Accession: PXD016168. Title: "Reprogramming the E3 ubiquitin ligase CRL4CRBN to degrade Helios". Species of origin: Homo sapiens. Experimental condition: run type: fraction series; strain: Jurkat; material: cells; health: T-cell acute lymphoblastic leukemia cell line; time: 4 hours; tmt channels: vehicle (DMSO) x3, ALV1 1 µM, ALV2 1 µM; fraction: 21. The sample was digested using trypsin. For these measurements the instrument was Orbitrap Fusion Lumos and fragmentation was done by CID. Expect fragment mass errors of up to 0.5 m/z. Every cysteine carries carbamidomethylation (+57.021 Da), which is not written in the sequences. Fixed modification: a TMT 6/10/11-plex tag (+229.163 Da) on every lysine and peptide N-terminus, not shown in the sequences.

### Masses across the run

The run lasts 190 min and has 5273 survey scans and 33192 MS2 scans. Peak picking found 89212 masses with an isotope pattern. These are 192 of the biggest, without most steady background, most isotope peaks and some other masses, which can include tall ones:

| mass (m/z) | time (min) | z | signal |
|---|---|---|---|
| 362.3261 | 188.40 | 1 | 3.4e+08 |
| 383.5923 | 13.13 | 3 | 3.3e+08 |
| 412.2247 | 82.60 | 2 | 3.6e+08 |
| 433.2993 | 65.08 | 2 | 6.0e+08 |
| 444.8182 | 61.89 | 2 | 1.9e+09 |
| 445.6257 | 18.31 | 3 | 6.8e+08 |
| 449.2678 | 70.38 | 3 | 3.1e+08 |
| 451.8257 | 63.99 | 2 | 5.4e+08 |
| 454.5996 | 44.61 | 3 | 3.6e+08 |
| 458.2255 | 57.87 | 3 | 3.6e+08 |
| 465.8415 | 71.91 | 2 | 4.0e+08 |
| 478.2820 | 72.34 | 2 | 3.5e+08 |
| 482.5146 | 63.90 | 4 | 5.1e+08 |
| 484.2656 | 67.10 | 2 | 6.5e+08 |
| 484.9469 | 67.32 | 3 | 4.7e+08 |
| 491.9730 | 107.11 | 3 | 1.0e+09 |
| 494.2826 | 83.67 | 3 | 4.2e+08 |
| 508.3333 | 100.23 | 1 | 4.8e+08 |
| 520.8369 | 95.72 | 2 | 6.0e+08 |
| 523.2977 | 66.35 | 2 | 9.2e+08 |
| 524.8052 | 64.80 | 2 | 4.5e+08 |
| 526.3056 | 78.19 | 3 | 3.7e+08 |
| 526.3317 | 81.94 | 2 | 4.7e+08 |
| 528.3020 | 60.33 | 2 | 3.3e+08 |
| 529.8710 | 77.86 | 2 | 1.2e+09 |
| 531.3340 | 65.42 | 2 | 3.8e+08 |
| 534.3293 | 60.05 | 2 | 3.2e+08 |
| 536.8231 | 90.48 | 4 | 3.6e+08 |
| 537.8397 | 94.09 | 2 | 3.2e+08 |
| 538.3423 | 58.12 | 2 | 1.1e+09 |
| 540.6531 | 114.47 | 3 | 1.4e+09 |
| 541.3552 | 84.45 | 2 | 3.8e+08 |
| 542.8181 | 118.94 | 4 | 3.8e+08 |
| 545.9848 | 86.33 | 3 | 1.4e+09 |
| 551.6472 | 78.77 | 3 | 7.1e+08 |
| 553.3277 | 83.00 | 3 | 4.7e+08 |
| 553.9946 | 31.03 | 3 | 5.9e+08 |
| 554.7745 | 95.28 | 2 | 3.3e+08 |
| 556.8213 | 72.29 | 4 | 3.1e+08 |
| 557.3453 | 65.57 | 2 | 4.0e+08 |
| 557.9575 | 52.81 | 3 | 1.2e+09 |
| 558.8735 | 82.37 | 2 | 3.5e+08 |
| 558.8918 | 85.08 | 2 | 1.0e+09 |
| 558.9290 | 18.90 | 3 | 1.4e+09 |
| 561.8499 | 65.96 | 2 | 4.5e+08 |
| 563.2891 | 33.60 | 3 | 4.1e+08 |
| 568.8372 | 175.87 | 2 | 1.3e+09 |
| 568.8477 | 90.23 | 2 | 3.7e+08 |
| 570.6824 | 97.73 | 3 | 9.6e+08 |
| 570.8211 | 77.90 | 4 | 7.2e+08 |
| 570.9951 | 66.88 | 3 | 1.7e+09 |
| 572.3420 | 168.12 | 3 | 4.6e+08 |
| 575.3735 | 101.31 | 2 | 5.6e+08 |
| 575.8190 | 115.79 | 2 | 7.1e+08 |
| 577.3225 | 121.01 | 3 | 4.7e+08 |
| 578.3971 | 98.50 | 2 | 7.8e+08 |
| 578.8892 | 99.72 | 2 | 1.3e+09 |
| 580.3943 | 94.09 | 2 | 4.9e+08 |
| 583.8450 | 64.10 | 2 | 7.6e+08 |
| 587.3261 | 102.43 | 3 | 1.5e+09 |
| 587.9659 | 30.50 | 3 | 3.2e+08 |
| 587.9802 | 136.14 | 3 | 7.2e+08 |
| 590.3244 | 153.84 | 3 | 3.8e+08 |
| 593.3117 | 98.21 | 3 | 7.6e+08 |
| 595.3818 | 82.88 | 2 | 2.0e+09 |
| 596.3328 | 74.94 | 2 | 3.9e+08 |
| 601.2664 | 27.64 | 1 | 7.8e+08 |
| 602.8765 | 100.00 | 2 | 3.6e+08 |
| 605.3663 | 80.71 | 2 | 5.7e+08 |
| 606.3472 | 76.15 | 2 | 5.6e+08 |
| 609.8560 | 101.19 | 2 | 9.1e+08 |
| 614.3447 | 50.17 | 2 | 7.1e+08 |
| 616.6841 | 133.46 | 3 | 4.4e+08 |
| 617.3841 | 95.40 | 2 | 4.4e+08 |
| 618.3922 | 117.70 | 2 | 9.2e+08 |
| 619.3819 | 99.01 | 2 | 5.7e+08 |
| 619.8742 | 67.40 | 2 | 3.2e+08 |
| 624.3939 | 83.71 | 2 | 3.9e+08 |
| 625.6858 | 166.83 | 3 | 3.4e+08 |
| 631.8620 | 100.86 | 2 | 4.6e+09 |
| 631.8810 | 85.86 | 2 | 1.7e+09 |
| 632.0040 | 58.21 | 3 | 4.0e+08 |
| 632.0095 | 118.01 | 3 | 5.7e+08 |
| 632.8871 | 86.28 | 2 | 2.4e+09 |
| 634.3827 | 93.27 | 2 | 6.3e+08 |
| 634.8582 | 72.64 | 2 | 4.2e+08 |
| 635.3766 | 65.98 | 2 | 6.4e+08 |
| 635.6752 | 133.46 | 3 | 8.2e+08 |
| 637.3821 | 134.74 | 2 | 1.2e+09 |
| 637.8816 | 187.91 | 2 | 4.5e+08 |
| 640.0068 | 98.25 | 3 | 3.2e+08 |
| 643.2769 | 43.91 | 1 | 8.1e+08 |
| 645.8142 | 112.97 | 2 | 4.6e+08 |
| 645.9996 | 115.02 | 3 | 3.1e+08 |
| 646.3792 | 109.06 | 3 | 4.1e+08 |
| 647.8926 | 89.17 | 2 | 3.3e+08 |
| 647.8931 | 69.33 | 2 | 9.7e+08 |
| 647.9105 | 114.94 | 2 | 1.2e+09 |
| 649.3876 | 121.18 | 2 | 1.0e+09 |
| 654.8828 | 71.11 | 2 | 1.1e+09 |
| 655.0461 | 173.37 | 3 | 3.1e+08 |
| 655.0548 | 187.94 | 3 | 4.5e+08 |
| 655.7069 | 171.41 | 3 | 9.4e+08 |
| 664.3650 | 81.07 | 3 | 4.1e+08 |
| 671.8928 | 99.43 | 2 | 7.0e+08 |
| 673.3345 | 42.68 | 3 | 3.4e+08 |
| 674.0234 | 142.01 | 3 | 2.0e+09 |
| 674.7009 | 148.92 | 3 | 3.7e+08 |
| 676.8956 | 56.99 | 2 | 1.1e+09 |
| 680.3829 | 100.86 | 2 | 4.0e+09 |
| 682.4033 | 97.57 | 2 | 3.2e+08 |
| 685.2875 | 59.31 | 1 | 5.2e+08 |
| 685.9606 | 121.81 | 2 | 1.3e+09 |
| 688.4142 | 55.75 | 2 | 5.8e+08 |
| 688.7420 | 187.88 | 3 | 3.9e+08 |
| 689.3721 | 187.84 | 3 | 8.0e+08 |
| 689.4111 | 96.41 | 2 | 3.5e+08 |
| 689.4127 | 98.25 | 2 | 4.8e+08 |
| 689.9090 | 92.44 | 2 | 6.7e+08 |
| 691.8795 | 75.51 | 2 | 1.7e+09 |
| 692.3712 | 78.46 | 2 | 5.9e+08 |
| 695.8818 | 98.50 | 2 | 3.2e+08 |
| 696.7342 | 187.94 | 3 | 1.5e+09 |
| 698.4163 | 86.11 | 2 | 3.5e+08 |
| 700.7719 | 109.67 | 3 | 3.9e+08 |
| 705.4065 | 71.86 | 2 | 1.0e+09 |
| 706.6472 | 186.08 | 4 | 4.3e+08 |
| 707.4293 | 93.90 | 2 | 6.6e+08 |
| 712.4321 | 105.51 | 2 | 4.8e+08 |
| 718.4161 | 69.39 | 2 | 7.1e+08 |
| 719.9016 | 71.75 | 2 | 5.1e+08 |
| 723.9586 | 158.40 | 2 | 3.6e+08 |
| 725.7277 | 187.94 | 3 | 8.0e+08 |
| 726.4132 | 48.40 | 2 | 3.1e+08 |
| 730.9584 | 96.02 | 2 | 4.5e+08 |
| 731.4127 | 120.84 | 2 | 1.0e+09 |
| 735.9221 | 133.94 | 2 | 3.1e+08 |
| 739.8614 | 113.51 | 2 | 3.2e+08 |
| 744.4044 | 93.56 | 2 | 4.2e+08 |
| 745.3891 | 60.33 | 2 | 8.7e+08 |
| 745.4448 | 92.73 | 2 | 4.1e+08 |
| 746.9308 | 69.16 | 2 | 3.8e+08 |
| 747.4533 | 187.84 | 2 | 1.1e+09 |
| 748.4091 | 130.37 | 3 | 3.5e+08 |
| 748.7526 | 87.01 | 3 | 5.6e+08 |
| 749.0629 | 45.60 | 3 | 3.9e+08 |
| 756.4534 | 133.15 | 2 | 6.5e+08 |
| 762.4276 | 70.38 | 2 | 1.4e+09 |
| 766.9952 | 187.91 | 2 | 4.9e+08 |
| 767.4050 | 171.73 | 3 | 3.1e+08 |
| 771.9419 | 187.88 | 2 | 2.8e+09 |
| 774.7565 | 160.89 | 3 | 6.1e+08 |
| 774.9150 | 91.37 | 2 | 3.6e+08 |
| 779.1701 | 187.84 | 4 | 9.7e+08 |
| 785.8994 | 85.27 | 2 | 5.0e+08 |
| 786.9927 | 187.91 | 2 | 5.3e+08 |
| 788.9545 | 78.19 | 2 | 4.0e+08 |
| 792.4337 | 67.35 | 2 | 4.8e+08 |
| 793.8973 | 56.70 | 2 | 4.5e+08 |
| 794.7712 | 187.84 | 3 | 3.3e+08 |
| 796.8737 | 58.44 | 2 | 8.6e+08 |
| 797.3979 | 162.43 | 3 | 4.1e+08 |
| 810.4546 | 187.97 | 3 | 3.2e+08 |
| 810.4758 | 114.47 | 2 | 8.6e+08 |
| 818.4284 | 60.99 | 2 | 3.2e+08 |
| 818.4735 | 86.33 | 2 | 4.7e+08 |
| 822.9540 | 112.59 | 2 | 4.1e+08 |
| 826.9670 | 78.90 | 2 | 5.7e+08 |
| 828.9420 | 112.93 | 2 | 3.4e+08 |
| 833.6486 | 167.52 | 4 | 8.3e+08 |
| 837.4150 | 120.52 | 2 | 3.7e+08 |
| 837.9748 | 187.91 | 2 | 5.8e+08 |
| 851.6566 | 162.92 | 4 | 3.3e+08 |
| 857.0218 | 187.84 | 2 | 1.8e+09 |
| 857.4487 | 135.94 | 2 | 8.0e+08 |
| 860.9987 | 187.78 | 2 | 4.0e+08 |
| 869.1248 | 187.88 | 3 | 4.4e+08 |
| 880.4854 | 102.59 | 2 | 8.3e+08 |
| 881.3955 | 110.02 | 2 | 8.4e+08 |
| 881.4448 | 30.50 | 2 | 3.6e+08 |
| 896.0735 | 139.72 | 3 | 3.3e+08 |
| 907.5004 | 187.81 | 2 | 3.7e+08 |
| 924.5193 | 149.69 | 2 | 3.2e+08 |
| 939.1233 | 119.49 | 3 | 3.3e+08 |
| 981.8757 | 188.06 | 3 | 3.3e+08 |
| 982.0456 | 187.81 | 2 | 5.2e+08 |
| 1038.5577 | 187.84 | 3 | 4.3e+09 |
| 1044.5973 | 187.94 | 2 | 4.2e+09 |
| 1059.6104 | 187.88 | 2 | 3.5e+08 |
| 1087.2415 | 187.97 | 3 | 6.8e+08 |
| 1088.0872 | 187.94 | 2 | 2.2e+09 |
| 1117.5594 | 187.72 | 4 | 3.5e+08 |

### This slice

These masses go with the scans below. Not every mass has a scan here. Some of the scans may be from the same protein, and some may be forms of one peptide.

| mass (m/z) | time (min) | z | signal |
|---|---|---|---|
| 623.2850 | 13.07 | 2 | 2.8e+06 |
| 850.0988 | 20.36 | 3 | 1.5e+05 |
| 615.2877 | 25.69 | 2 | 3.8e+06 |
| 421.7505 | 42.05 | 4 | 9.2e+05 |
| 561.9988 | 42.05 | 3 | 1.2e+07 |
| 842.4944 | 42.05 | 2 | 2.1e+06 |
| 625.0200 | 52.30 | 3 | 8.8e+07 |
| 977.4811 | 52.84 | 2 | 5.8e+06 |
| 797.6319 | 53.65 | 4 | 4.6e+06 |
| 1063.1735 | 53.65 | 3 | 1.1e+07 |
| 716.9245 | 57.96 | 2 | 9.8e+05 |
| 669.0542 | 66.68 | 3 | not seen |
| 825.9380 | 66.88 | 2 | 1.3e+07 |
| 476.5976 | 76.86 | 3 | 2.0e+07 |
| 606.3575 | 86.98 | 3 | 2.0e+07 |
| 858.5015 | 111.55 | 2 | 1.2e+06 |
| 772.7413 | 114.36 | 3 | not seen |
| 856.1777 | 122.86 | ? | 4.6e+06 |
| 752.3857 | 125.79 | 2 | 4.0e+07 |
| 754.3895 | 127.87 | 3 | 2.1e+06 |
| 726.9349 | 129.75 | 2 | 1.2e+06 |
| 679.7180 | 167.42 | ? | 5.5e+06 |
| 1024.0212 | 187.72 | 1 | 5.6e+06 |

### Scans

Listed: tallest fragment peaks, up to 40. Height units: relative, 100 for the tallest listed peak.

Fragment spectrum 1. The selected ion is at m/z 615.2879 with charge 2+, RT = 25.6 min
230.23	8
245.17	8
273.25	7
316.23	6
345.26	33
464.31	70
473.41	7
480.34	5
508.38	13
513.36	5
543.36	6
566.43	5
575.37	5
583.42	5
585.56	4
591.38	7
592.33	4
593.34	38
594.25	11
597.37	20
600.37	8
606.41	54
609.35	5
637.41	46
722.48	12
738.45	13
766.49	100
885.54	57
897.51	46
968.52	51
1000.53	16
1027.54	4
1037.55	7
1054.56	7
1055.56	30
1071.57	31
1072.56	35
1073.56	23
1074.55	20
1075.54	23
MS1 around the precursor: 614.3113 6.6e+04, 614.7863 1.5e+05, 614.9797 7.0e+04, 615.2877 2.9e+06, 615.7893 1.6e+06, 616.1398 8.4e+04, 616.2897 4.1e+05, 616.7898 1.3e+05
Peak labels: y4 464.31 | y5 +E 593.34 | y6 +E 722.48 | y7 +Y 885.54 | b1 +D 345.26 | b2 +Y 508.38 | b3 +E 637.41 | b4 +E 766.49 | b5 +M 897.51 | b6 +A 968.52 | b7 +S 1055.56 | y2-NH3 245.17 | y3-NH3 316.23 | y5-H2O 575.37 | b7-H2O 1037.55 | a2 480.34 | a3 609.35 | a4 738.45 | a7 1027.54 | prec-H2O^2+ 606.41 | y5 13C 594.25
Call: DYEEMASR
Confidence: confident, 99%
Close rivals: nothing close
Source protein: Protein PML (PML, P29590)

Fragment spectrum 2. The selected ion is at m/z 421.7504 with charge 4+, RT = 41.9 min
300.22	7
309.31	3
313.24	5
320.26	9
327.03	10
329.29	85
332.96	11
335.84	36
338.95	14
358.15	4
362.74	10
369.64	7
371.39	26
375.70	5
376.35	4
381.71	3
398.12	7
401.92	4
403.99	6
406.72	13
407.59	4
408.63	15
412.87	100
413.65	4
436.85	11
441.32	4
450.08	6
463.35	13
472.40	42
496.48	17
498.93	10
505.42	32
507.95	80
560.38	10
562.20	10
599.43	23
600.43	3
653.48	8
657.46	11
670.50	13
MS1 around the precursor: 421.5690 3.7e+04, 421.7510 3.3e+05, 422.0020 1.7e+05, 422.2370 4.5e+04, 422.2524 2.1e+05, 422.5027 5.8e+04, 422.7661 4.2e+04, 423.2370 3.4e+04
Peak labels: y1 +K 376.35 | y2 +S 463.35 | y3 +P 560.38 | y4 +P 657.46 | y6^2+ +SQ 436.85 | y7^2+ +A 472.40 | y8^2+ +A 507.95 | b1 +V 329.29 | b4 +VNG 599.43 | b5 +A 670.50 | b6^2+ +A 371.39 | b7^2+ +A 406.72 | y8-H2O^2+ 498.93 | b5-NH3 653.48 | b8-H2O^2+ 441.32 | b9-H2O^2+ 505.42 | b4 13C 600.43
Call: VVNGAAASQPPSK
Confidence: confident, 99%
Close rivals: nothing close
Source protein: Splicing factor 3B subunit 1 (SF3B1, O75533)

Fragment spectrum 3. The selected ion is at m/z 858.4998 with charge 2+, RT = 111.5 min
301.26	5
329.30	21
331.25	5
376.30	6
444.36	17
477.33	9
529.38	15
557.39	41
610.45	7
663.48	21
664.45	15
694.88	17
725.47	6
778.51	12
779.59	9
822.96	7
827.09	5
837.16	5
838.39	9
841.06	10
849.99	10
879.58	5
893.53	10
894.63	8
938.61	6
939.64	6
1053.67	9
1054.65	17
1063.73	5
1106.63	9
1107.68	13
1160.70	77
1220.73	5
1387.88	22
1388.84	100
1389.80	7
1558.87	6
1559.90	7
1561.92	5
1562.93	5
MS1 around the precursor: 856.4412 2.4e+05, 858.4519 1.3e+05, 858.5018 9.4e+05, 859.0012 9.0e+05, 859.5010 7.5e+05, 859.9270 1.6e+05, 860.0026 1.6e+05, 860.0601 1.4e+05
Peak labels: no ion series assigned
Call: none found

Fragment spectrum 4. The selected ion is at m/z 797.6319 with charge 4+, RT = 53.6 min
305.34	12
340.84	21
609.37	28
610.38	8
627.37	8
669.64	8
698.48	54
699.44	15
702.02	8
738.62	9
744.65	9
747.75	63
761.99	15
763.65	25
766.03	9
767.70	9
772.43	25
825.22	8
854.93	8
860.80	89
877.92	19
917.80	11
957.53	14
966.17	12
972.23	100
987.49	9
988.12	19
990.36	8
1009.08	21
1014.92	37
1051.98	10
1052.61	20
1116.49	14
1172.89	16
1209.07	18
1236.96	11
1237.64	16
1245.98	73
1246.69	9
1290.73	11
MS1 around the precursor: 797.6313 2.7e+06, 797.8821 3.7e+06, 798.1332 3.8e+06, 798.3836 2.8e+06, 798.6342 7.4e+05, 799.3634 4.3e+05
Peak labels: y5 609.37 | y6 +Y 772.43 | y8 +GQ 957.53 | y16^2+ 990.36 | y21^2+ 1245.98 | b4 627.37 | b5 +A 698.48 | b11^2+ 669.64 | b12^2+ +R 747.75 | b14^2+ +PY 877.92 | b16^2+ +GY 987.49 | b17^2+ +E 1051.98 | b18^2+ +Q 1116.49 | b20^2+ +GQ 1209.07 | b5 13C 699.44
Call: APQTAPSAQQQRPYGYEQGQYGNYQQ
Confidence: probable, 90%
Close rivals: nothing close
Source protein: Calcium-responsive transactivator (SS18L1, O75177)

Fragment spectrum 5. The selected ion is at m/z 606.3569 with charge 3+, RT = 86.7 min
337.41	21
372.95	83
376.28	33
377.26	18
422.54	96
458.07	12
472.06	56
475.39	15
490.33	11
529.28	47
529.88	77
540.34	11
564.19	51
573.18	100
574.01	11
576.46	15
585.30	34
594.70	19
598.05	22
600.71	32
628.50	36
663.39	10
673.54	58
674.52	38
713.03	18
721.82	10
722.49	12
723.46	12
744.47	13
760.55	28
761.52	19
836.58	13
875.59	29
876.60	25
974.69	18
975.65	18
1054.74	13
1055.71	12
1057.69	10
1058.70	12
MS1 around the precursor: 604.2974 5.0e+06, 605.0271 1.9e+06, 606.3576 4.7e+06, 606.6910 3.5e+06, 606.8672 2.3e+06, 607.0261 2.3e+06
Peak labels: y1 +K 376.28 | y2 +V 475.39 | y3 +T 576.46 | y4 +P 673.54 | y4^2+ 337.41 | y5 +S 760.55 | y6 +D 875.59 | y7 +V 974.69 | y11^2+ 713.03 | b4 744.47 | b4^2+ 372.95 | b5^2+ +V 422.54 | b6^2+ +V 472.06 | b7 +D 1057.69 | b7^2+ 529.28 | b8^2+ +S 573.18 | b11^2+ +PTV 721.82 | prec-H2O^3+ 600.71
Call: YTLHVVDSPTVK
Confidence: confident, 99%
Close rivals: nothing close
Source protein: eEF1A lysine and N-terminal methyltransferase (METTL13, Q8N6R0)

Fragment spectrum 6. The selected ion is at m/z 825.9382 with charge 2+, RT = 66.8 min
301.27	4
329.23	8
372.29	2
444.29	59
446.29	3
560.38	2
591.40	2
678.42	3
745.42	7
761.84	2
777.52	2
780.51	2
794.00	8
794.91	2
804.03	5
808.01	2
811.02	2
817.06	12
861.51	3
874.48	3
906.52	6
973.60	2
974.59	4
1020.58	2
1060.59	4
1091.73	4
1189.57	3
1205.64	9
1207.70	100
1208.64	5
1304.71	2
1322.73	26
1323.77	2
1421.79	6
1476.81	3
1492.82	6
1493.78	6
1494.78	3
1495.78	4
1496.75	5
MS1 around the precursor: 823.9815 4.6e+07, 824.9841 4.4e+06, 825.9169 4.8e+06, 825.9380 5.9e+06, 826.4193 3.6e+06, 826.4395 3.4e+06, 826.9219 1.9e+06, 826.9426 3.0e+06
Peak labels: y4 446.29 | y12 1207.70 | y13 +N(deam) 1322.73 | b1 +V 329.23 | b2 +N(deam) 444.29 | b8 974.59 | b10 +CA 1205.64 | b13 +TGL 1476.81 | y12-H2O 1189.57 | y13-H2O 1304.71 | a1 301.27 | a4 560.38 | prec-H2O^2+ 817.06 | y12 13C 1208.64 | y13 13C 1323.77
Call: VN(deam)GSTTAICATGLR
Confidence: likely, 80%
Close rivals: nothing close
Source protein: Ubiquitin carboxyl-terminal hydrolase 3 (USP3, Q9Y6I4), if the peptide is right

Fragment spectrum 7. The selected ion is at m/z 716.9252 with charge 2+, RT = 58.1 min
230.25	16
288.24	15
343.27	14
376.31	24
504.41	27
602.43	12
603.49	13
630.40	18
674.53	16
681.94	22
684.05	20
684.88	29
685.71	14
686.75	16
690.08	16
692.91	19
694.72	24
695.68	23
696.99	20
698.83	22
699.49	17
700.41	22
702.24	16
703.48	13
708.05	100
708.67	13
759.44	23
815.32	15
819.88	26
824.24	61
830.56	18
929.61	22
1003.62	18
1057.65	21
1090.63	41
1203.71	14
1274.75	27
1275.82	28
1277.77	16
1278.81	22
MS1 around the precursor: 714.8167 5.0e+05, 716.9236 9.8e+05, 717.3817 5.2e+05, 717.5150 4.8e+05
Peak labels: y1 +K 376.31 | y2 +Q 504.41 | y3 +V 603.49 | y4 +A 674.53 | y7 +AEE 1003.62 | y8 +S 1090.63 | b1 +L 343.27 | b4 +SAE 630.40 | b5 +E 759.44 | b6 +A 830.56 | b7 +V 929.61 | b8 +Q 1057.65 | a4 602.43 | prec-H2O^2+ 708.05
Call: LSAEEAVQK
Confidence: confident, 99%
Close rivals: nothing close
Source protein: Neurobeachin-like protein 1 (NBEAL1, Q6ZS30)

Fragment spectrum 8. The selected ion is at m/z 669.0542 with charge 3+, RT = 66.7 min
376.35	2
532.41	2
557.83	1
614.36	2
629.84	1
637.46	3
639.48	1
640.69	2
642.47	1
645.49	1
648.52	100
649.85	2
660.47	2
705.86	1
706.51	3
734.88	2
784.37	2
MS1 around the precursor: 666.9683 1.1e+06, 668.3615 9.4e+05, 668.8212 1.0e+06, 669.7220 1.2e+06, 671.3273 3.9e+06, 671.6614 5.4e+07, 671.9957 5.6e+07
Peak labels: no ion series assigned
Call: unidentified

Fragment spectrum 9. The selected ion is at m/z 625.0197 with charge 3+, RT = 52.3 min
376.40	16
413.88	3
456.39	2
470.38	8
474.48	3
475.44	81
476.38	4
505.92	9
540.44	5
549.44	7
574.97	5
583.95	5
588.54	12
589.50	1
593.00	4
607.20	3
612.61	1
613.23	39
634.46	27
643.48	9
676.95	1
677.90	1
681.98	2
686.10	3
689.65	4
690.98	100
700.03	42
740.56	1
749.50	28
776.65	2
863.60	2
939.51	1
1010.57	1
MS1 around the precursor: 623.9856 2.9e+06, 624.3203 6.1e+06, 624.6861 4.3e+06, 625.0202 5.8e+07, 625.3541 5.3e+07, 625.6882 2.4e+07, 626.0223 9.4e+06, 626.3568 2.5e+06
Peak labels: y1 +K 376.40 | y2 +V 475.44 | y3 +I 588.54 | y5 +ST 776.65 | y6 +S 863.60 | b5^2+ 413.88 | b6^2+ +L 470.38 | b7 +A 1010.57 | b7^2+ 505.92 | b8^2+ +S 549.44 | b9^2+ +S 593.00 | b10^2+ +T 643.48 | b11^2+ +I 700.03 | b12^2+ +V 749.50 | b8-H2O^2+ 540.44 | b9-H2O^2+ 583.95 | b10-H2O^2+ 634.46 | b11-H2O^2+ 690.98 | y2 13C 476.38 | y3 13C 589.50
Call: HEDTNLASSTIVK
Confidence: confident, 99%
Close rivals: nothing close
Source protein: Beta-arrestin-2 (ARRB2, P32121)

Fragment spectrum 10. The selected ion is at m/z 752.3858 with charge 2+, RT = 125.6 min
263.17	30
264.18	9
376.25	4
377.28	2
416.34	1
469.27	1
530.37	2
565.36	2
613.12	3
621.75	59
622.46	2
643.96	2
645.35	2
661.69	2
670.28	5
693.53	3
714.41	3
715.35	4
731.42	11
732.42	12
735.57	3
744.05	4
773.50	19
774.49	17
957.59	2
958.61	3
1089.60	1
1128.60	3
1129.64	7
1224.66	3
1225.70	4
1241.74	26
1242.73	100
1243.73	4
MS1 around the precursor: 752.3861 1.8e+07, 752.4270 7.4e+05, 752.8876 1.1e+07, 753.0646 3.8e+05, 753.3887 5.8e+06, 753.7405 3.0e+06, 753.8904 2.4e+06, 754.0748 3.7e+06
Peak labels: y2 +PF 263.17 | y3 +L 376.25 | y7 731.42 | b2 +SV 416.34 | b4 +ND 645.35 | b5 +Q 773.50 | b7 +PS 957.59 | b9 +GN 1128.60 | b10 +L 1241.74 | y7-NH3 714.41 | b10-NH3 1224.66
Call: SVNDQPSGNLPF
Confidence: confident, 99%
Close rivals: nothing close
Source protein: Splicing factor 3B subunit 1 (SF3B1, O75533)

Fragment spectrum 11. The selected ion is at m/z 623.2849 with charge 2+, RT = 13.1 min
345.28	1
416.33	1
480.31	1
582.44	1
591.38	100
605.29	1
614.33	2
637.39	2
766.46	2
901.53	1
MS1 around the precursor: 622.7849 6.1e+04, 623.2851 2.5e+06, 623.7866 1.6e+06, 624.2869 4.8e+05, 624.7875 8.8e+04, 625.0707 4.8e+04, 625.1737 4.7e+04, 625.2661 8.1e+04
Against scan 1, this peptide measures about 15.99 Da heavier. Shared peaks include scan 1's b1, b3 and b4.
Peak labels: b1 +D 345.28 | b3 +YE 637.39 | b4 +E 766.46 | y5-H2O 591.38 | prec-H2O^2+ 614.33
Call: DYEEM(ox)ASR
Confidence: probable, 90%
Close rivals: nothing close
Source protein: Protein PML (PML, P29590)

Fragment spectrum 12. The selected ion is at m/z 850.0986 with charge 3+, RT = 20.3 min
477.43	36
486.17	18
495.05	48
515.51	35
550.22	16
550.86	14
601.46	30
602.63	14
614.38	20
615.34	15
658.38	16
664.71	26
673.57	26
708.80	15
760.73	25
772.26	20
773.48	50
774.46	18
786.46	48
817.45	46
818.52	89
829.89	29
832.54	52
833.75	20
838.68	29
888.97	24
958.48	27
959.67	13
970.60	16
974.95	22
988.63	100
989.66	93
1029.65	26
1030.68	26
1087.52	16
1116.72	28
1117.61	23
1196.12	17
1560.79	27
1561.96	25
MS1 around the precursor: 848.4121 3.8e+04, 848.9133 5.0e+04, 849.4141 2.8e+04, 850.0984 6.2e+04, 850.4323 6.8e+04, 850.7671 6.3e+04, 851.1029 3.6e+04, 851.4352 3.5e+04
Peak labels: y2 +TK 477.43 | y3 +H 614.38 | y6 +PNY 988.63 | y6^2+ 495.05 | y7 +Q 1116.72 | y11^2+ 760.73 | y16^2+ 974.95 | b4 601.46 | b5 +G 658.38 | b6 +N(deam) 773.48 | b8 +GQ 958.48 | b9 +A 1029.65 | b9^2+ 515.51 | b12^2+ +SQT 673.57 | b14 +SQ 1560.79 | b15^2+ +P 829.89 | y6-H2O 970.60 | b12-H2O^2+ 664.71 | b14-H2O^2+ 772.26 | b4 13C 602.63 | b6 13C 774.46 | b8 13C 959.67 | y7 13C 1117.61 | b14 13C 1561.96
Call: ANSVGN(deam)GQASQTSQPNYHTK
Confidence: possible, 50%
Close rivals: ANSVGNGQ(deam)ASQTSQPNYHTK [unlikely, 35%]; ANSVGNGQASQTSQ(deam)PNYHTK [unlikely, 5%]
Source protein: Probable JmjC domain-containing histone demethylation protein 2C (JMJD1C, Q15652)

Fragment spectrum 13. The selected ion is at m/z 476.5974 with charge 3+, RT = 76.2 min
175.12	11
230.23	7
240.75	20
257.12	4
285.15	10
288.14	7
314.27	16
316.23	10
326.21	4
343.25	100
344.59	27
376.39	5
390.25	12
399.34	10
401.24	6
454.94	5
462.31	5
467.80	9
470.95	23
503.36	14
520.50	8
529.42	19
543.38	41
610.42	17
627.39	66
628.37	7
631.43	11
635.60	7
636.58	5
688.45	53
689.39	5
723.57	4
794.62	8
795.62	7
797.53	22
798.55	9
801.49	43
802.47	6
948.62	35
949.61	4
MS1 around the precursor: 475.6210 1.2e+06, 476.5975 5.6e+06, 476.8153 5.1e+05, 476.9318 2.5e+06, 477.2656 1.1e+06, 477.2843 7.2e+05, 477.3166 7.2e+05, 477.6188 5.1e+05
Peak labels: y1 +R 175.12 | y3 +PA 343.25 | y4^2+ +H 240.75 | y5^2+ +F 314.27 | y7 +GL 797.53 | y7^2+ 399.34 | b1 +C 390.25 | b2 +L 503.36 | b3 +Q 631.43 | b3^2+ 316.23 | b4 +G 688.45 | b5 +L 801.49 | b5^2+ 401.24 | b6 +F 948.62 | b7^2+ +H 543.38 | y3-NH3 326.21 | y4-H2O 462.31 | y5 or b9^2+ 627.39 | prec-H2O^3+ 470.95 | b4 13C 689.39 | y7 13C 798.55 | b5 13C 802.47 | b6 13C 949.61
Call: CLQGLFHPAR
Confidence: confident, 99%
Close rivals: nothing close
Source protein: Splicing factor 3B subunit 1 (SF3B1, O75533)

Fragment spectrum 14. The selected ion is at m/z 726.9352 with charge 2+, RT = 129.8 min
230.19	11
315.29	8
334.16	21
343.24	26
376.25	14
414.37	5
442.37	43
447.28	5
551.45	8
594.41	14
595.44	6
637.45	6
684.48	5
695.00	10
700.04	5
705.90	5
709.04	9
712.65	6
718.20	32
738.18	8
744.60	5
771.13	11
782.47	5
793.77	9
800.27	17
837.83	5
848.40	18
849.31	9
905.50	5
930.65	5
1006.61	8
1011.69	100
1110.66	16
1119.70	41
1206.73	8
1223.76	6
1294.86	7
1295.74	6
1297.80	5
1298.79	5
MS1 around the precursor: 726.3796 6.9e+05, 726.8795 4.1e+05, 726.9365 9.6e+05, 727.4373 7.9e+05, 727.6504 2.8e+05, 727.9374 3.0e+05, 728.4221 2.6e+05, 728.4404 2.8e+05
Peak labels: y1 +K 376.25 | y3 +NF 637.45 | y4 +Y 800.27 | y6 +PN 1011.69 | y7 +V 1110.66 | b1 +L 343.24 | b2 +V 442.37 | b6 930.65 | y4-H2O 782.47 | a1 315.29 | a2 414.37 | prec-H2O^2+ 718.20
Call: LVPNYNFK
Confidence: confident, 99%
Close rivals: nothing close
Source protein: Neurobeachin-like protein 1 (NBEAL1, Q6ZS30)

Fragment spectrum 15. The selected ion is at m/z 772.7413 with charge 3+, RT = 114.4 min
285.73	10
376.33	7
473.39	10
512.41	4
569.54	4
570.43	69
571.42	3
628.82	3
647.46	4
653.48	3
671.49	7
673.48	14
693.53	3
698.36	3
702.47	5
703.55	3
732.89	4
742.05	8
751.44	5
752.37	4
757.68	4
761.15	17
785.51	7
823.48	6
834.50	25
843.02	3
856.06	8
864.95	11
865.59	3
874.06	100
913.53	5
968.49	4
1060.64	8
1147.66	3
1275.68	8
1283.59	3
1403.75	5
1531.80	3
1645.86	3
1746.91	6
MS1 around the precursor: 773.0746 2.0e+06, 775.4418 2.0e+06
Peak labels: y1 +K 376.33 | y2 +P 473.39 | y3 +P 570.43 | y3^2+ 285.73 | y4 +T 671.49 | y5 +N 785.51 | y9^2+ 628.82 | y11^2+ +PE 742.05 | b5 834.50 | b7 +PE 1060.64 | b8 +S 1147.66 | b9 +Q 1275.68 | b10 +Q 1403.75 | b10^2+ 702.47 | b11 +Q 1531.80 | b12 +N 1645.86 | b12^2+ 823.48 | b13 +T 1746.91 | b13^2+ 874.06 | y4-H2O 653.48 | y11-H2O^2+ 732.89 | b13-H2O^2+ 864.95 | y3 13C 571.42
Call: ISLCMPESQQQNTPPK
Confidence: confident, 99%
Close rivals: nothing close
Source protein: Probable JmjC domain-containing histone demethylation protein 2C (JMJD1C, Q15652)

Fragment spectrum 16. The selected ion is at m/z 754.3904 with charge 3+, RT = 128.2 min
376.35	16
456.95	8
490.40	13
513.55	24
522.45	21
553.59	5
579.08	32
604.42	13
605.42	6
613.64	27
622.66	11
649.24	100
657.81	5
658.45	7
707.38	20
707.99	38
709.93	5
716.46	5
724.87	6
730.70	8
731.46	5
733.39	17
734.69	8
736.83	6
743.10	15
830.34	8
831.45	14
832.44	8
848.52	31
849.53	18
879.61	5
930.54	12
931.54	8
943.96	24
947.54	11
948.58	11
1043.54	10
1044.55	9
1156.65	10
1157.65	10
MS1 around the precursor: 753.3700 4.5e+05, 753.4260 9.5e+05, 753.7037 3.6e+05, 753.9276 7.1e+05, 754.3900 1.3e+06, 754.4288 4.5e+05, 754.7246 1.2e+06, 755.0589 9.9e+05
Peak labels: y1 +K 376.35 | y2 +N 490.40 | y3 +N 604.42 | y4 +E 733.39 | y5 +D 848.52 | y6 +V 947.54 | y8^2+ +SA 553.59 | y11^2+ +SII 709.93 | b7 1043.54 | b7^2+ 522.45 | b8 +I 1156.65 | b8^2+ 579.08 | b9^2+ +S 622.66 | b11^2+ +AV 707.38 | y4-NH3 716.46 | y5-NH3 831.45 | b9-H2O^2+ 613.64 | b10-H2O^2+ 649.24 | b6 or y6-NH3 930.54 | y3 13C 605.42 | y5-NH3 13C 832.44 | y5 13C 849.53 | b7 13C 1044.55
Call: EEPEESIISAVDENNK
Confidence: confident, 99%
Close rivals: nothing close
Source protein: Probable JmjC domain-containing histone demethylation protein 2C (JMJD1C, Q15652)

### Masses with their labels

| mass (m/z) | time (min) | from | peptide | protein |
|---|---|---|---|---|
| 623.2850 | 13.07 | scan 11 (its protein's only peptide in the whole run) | DYEEM(ox)ASR | PML (rests on one peptide) |
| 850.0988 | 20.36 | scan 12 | ANSVGN(deam)GQASQTSQPNYHTK (site uncertain) | JMJD1C |
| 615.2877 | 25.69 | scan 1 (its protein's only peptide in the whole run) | DYEEMASR | PML (rests on one peptide) |
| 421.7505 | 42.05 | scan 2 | VVNGAAASQPPSK | SF3B1 |
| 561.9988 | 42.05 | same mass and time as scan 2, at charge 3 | VVNGAAASQPPSK | SF3B1 |
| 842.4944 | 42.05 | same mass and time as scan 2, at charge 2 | VVNGAAASQPPSK | SF3B1 |
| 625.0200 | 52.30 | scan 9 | HEDTNLASSTIVK | ARRB2 |
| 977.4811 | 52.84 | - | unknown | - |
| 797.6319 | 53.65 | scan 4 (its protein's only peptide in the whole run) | APQTAPSAQQQRPYGYEQGQYGNYQQ | SS18L1 (rests on one peptide) |
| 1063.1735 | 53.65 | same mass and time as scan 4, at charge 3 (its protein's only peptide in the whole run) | APQTAPSAQQQRPYGYEQGQYGNYQQ | SS18L1 (rests on one peptide) |
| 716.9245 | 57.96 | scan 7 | LSAEEAVQK | NBEAL1 |
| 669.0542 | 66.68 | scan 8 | unknown | - |
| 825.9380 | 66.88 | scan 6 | VN(deam)GSTTAICATGLR (uncertain) | USP3, if the peptide is right |
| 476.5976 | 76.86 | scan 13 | CLQGLFHPAR | SF3B1 |
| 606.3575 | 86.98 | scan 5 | YTLHVVDSPTVK | METTL13 |
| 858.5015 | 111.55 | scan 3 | unknown | - |
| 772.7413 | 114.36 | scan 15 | ISLCMPESQQQNTPPK | JMJD1C |
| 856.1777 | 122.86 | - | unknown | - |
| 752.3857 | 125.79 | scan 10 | SVNDQPSGNLPF | SF3B1 |
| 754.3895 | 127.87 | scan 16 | EEPEESIISAVDENNK | JMJD1C |
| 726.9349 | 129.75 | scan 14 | LVPNYNFK | NBEAL1 |
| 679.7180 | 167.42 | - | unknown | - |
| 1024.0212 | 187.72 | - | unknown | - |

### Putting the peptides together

- Scans 2, 10 and 13: 3 peptides of Splicing factor 3B subunit 1 (SF3B1, O75533). These scans cover residues 183-195, 455-466 and 1250-1259 of its 1304 residues.
- Scans 7 and 14: 2 peptides of Neurobeachin-like protein 1 (NBEAL1, Q6ZS30). These scans cover residues 1814-1821 and 2285-2293 of its 2694 residues.
- Scans 12, 15 and 16: 3 peptides of Probable JmjC domain-containing histone demethylation protein 2C (JMJD1C, Q15652). These scans cover residues 1530-1549, 1966-1981 and 2137-2152 of its 2540 residues.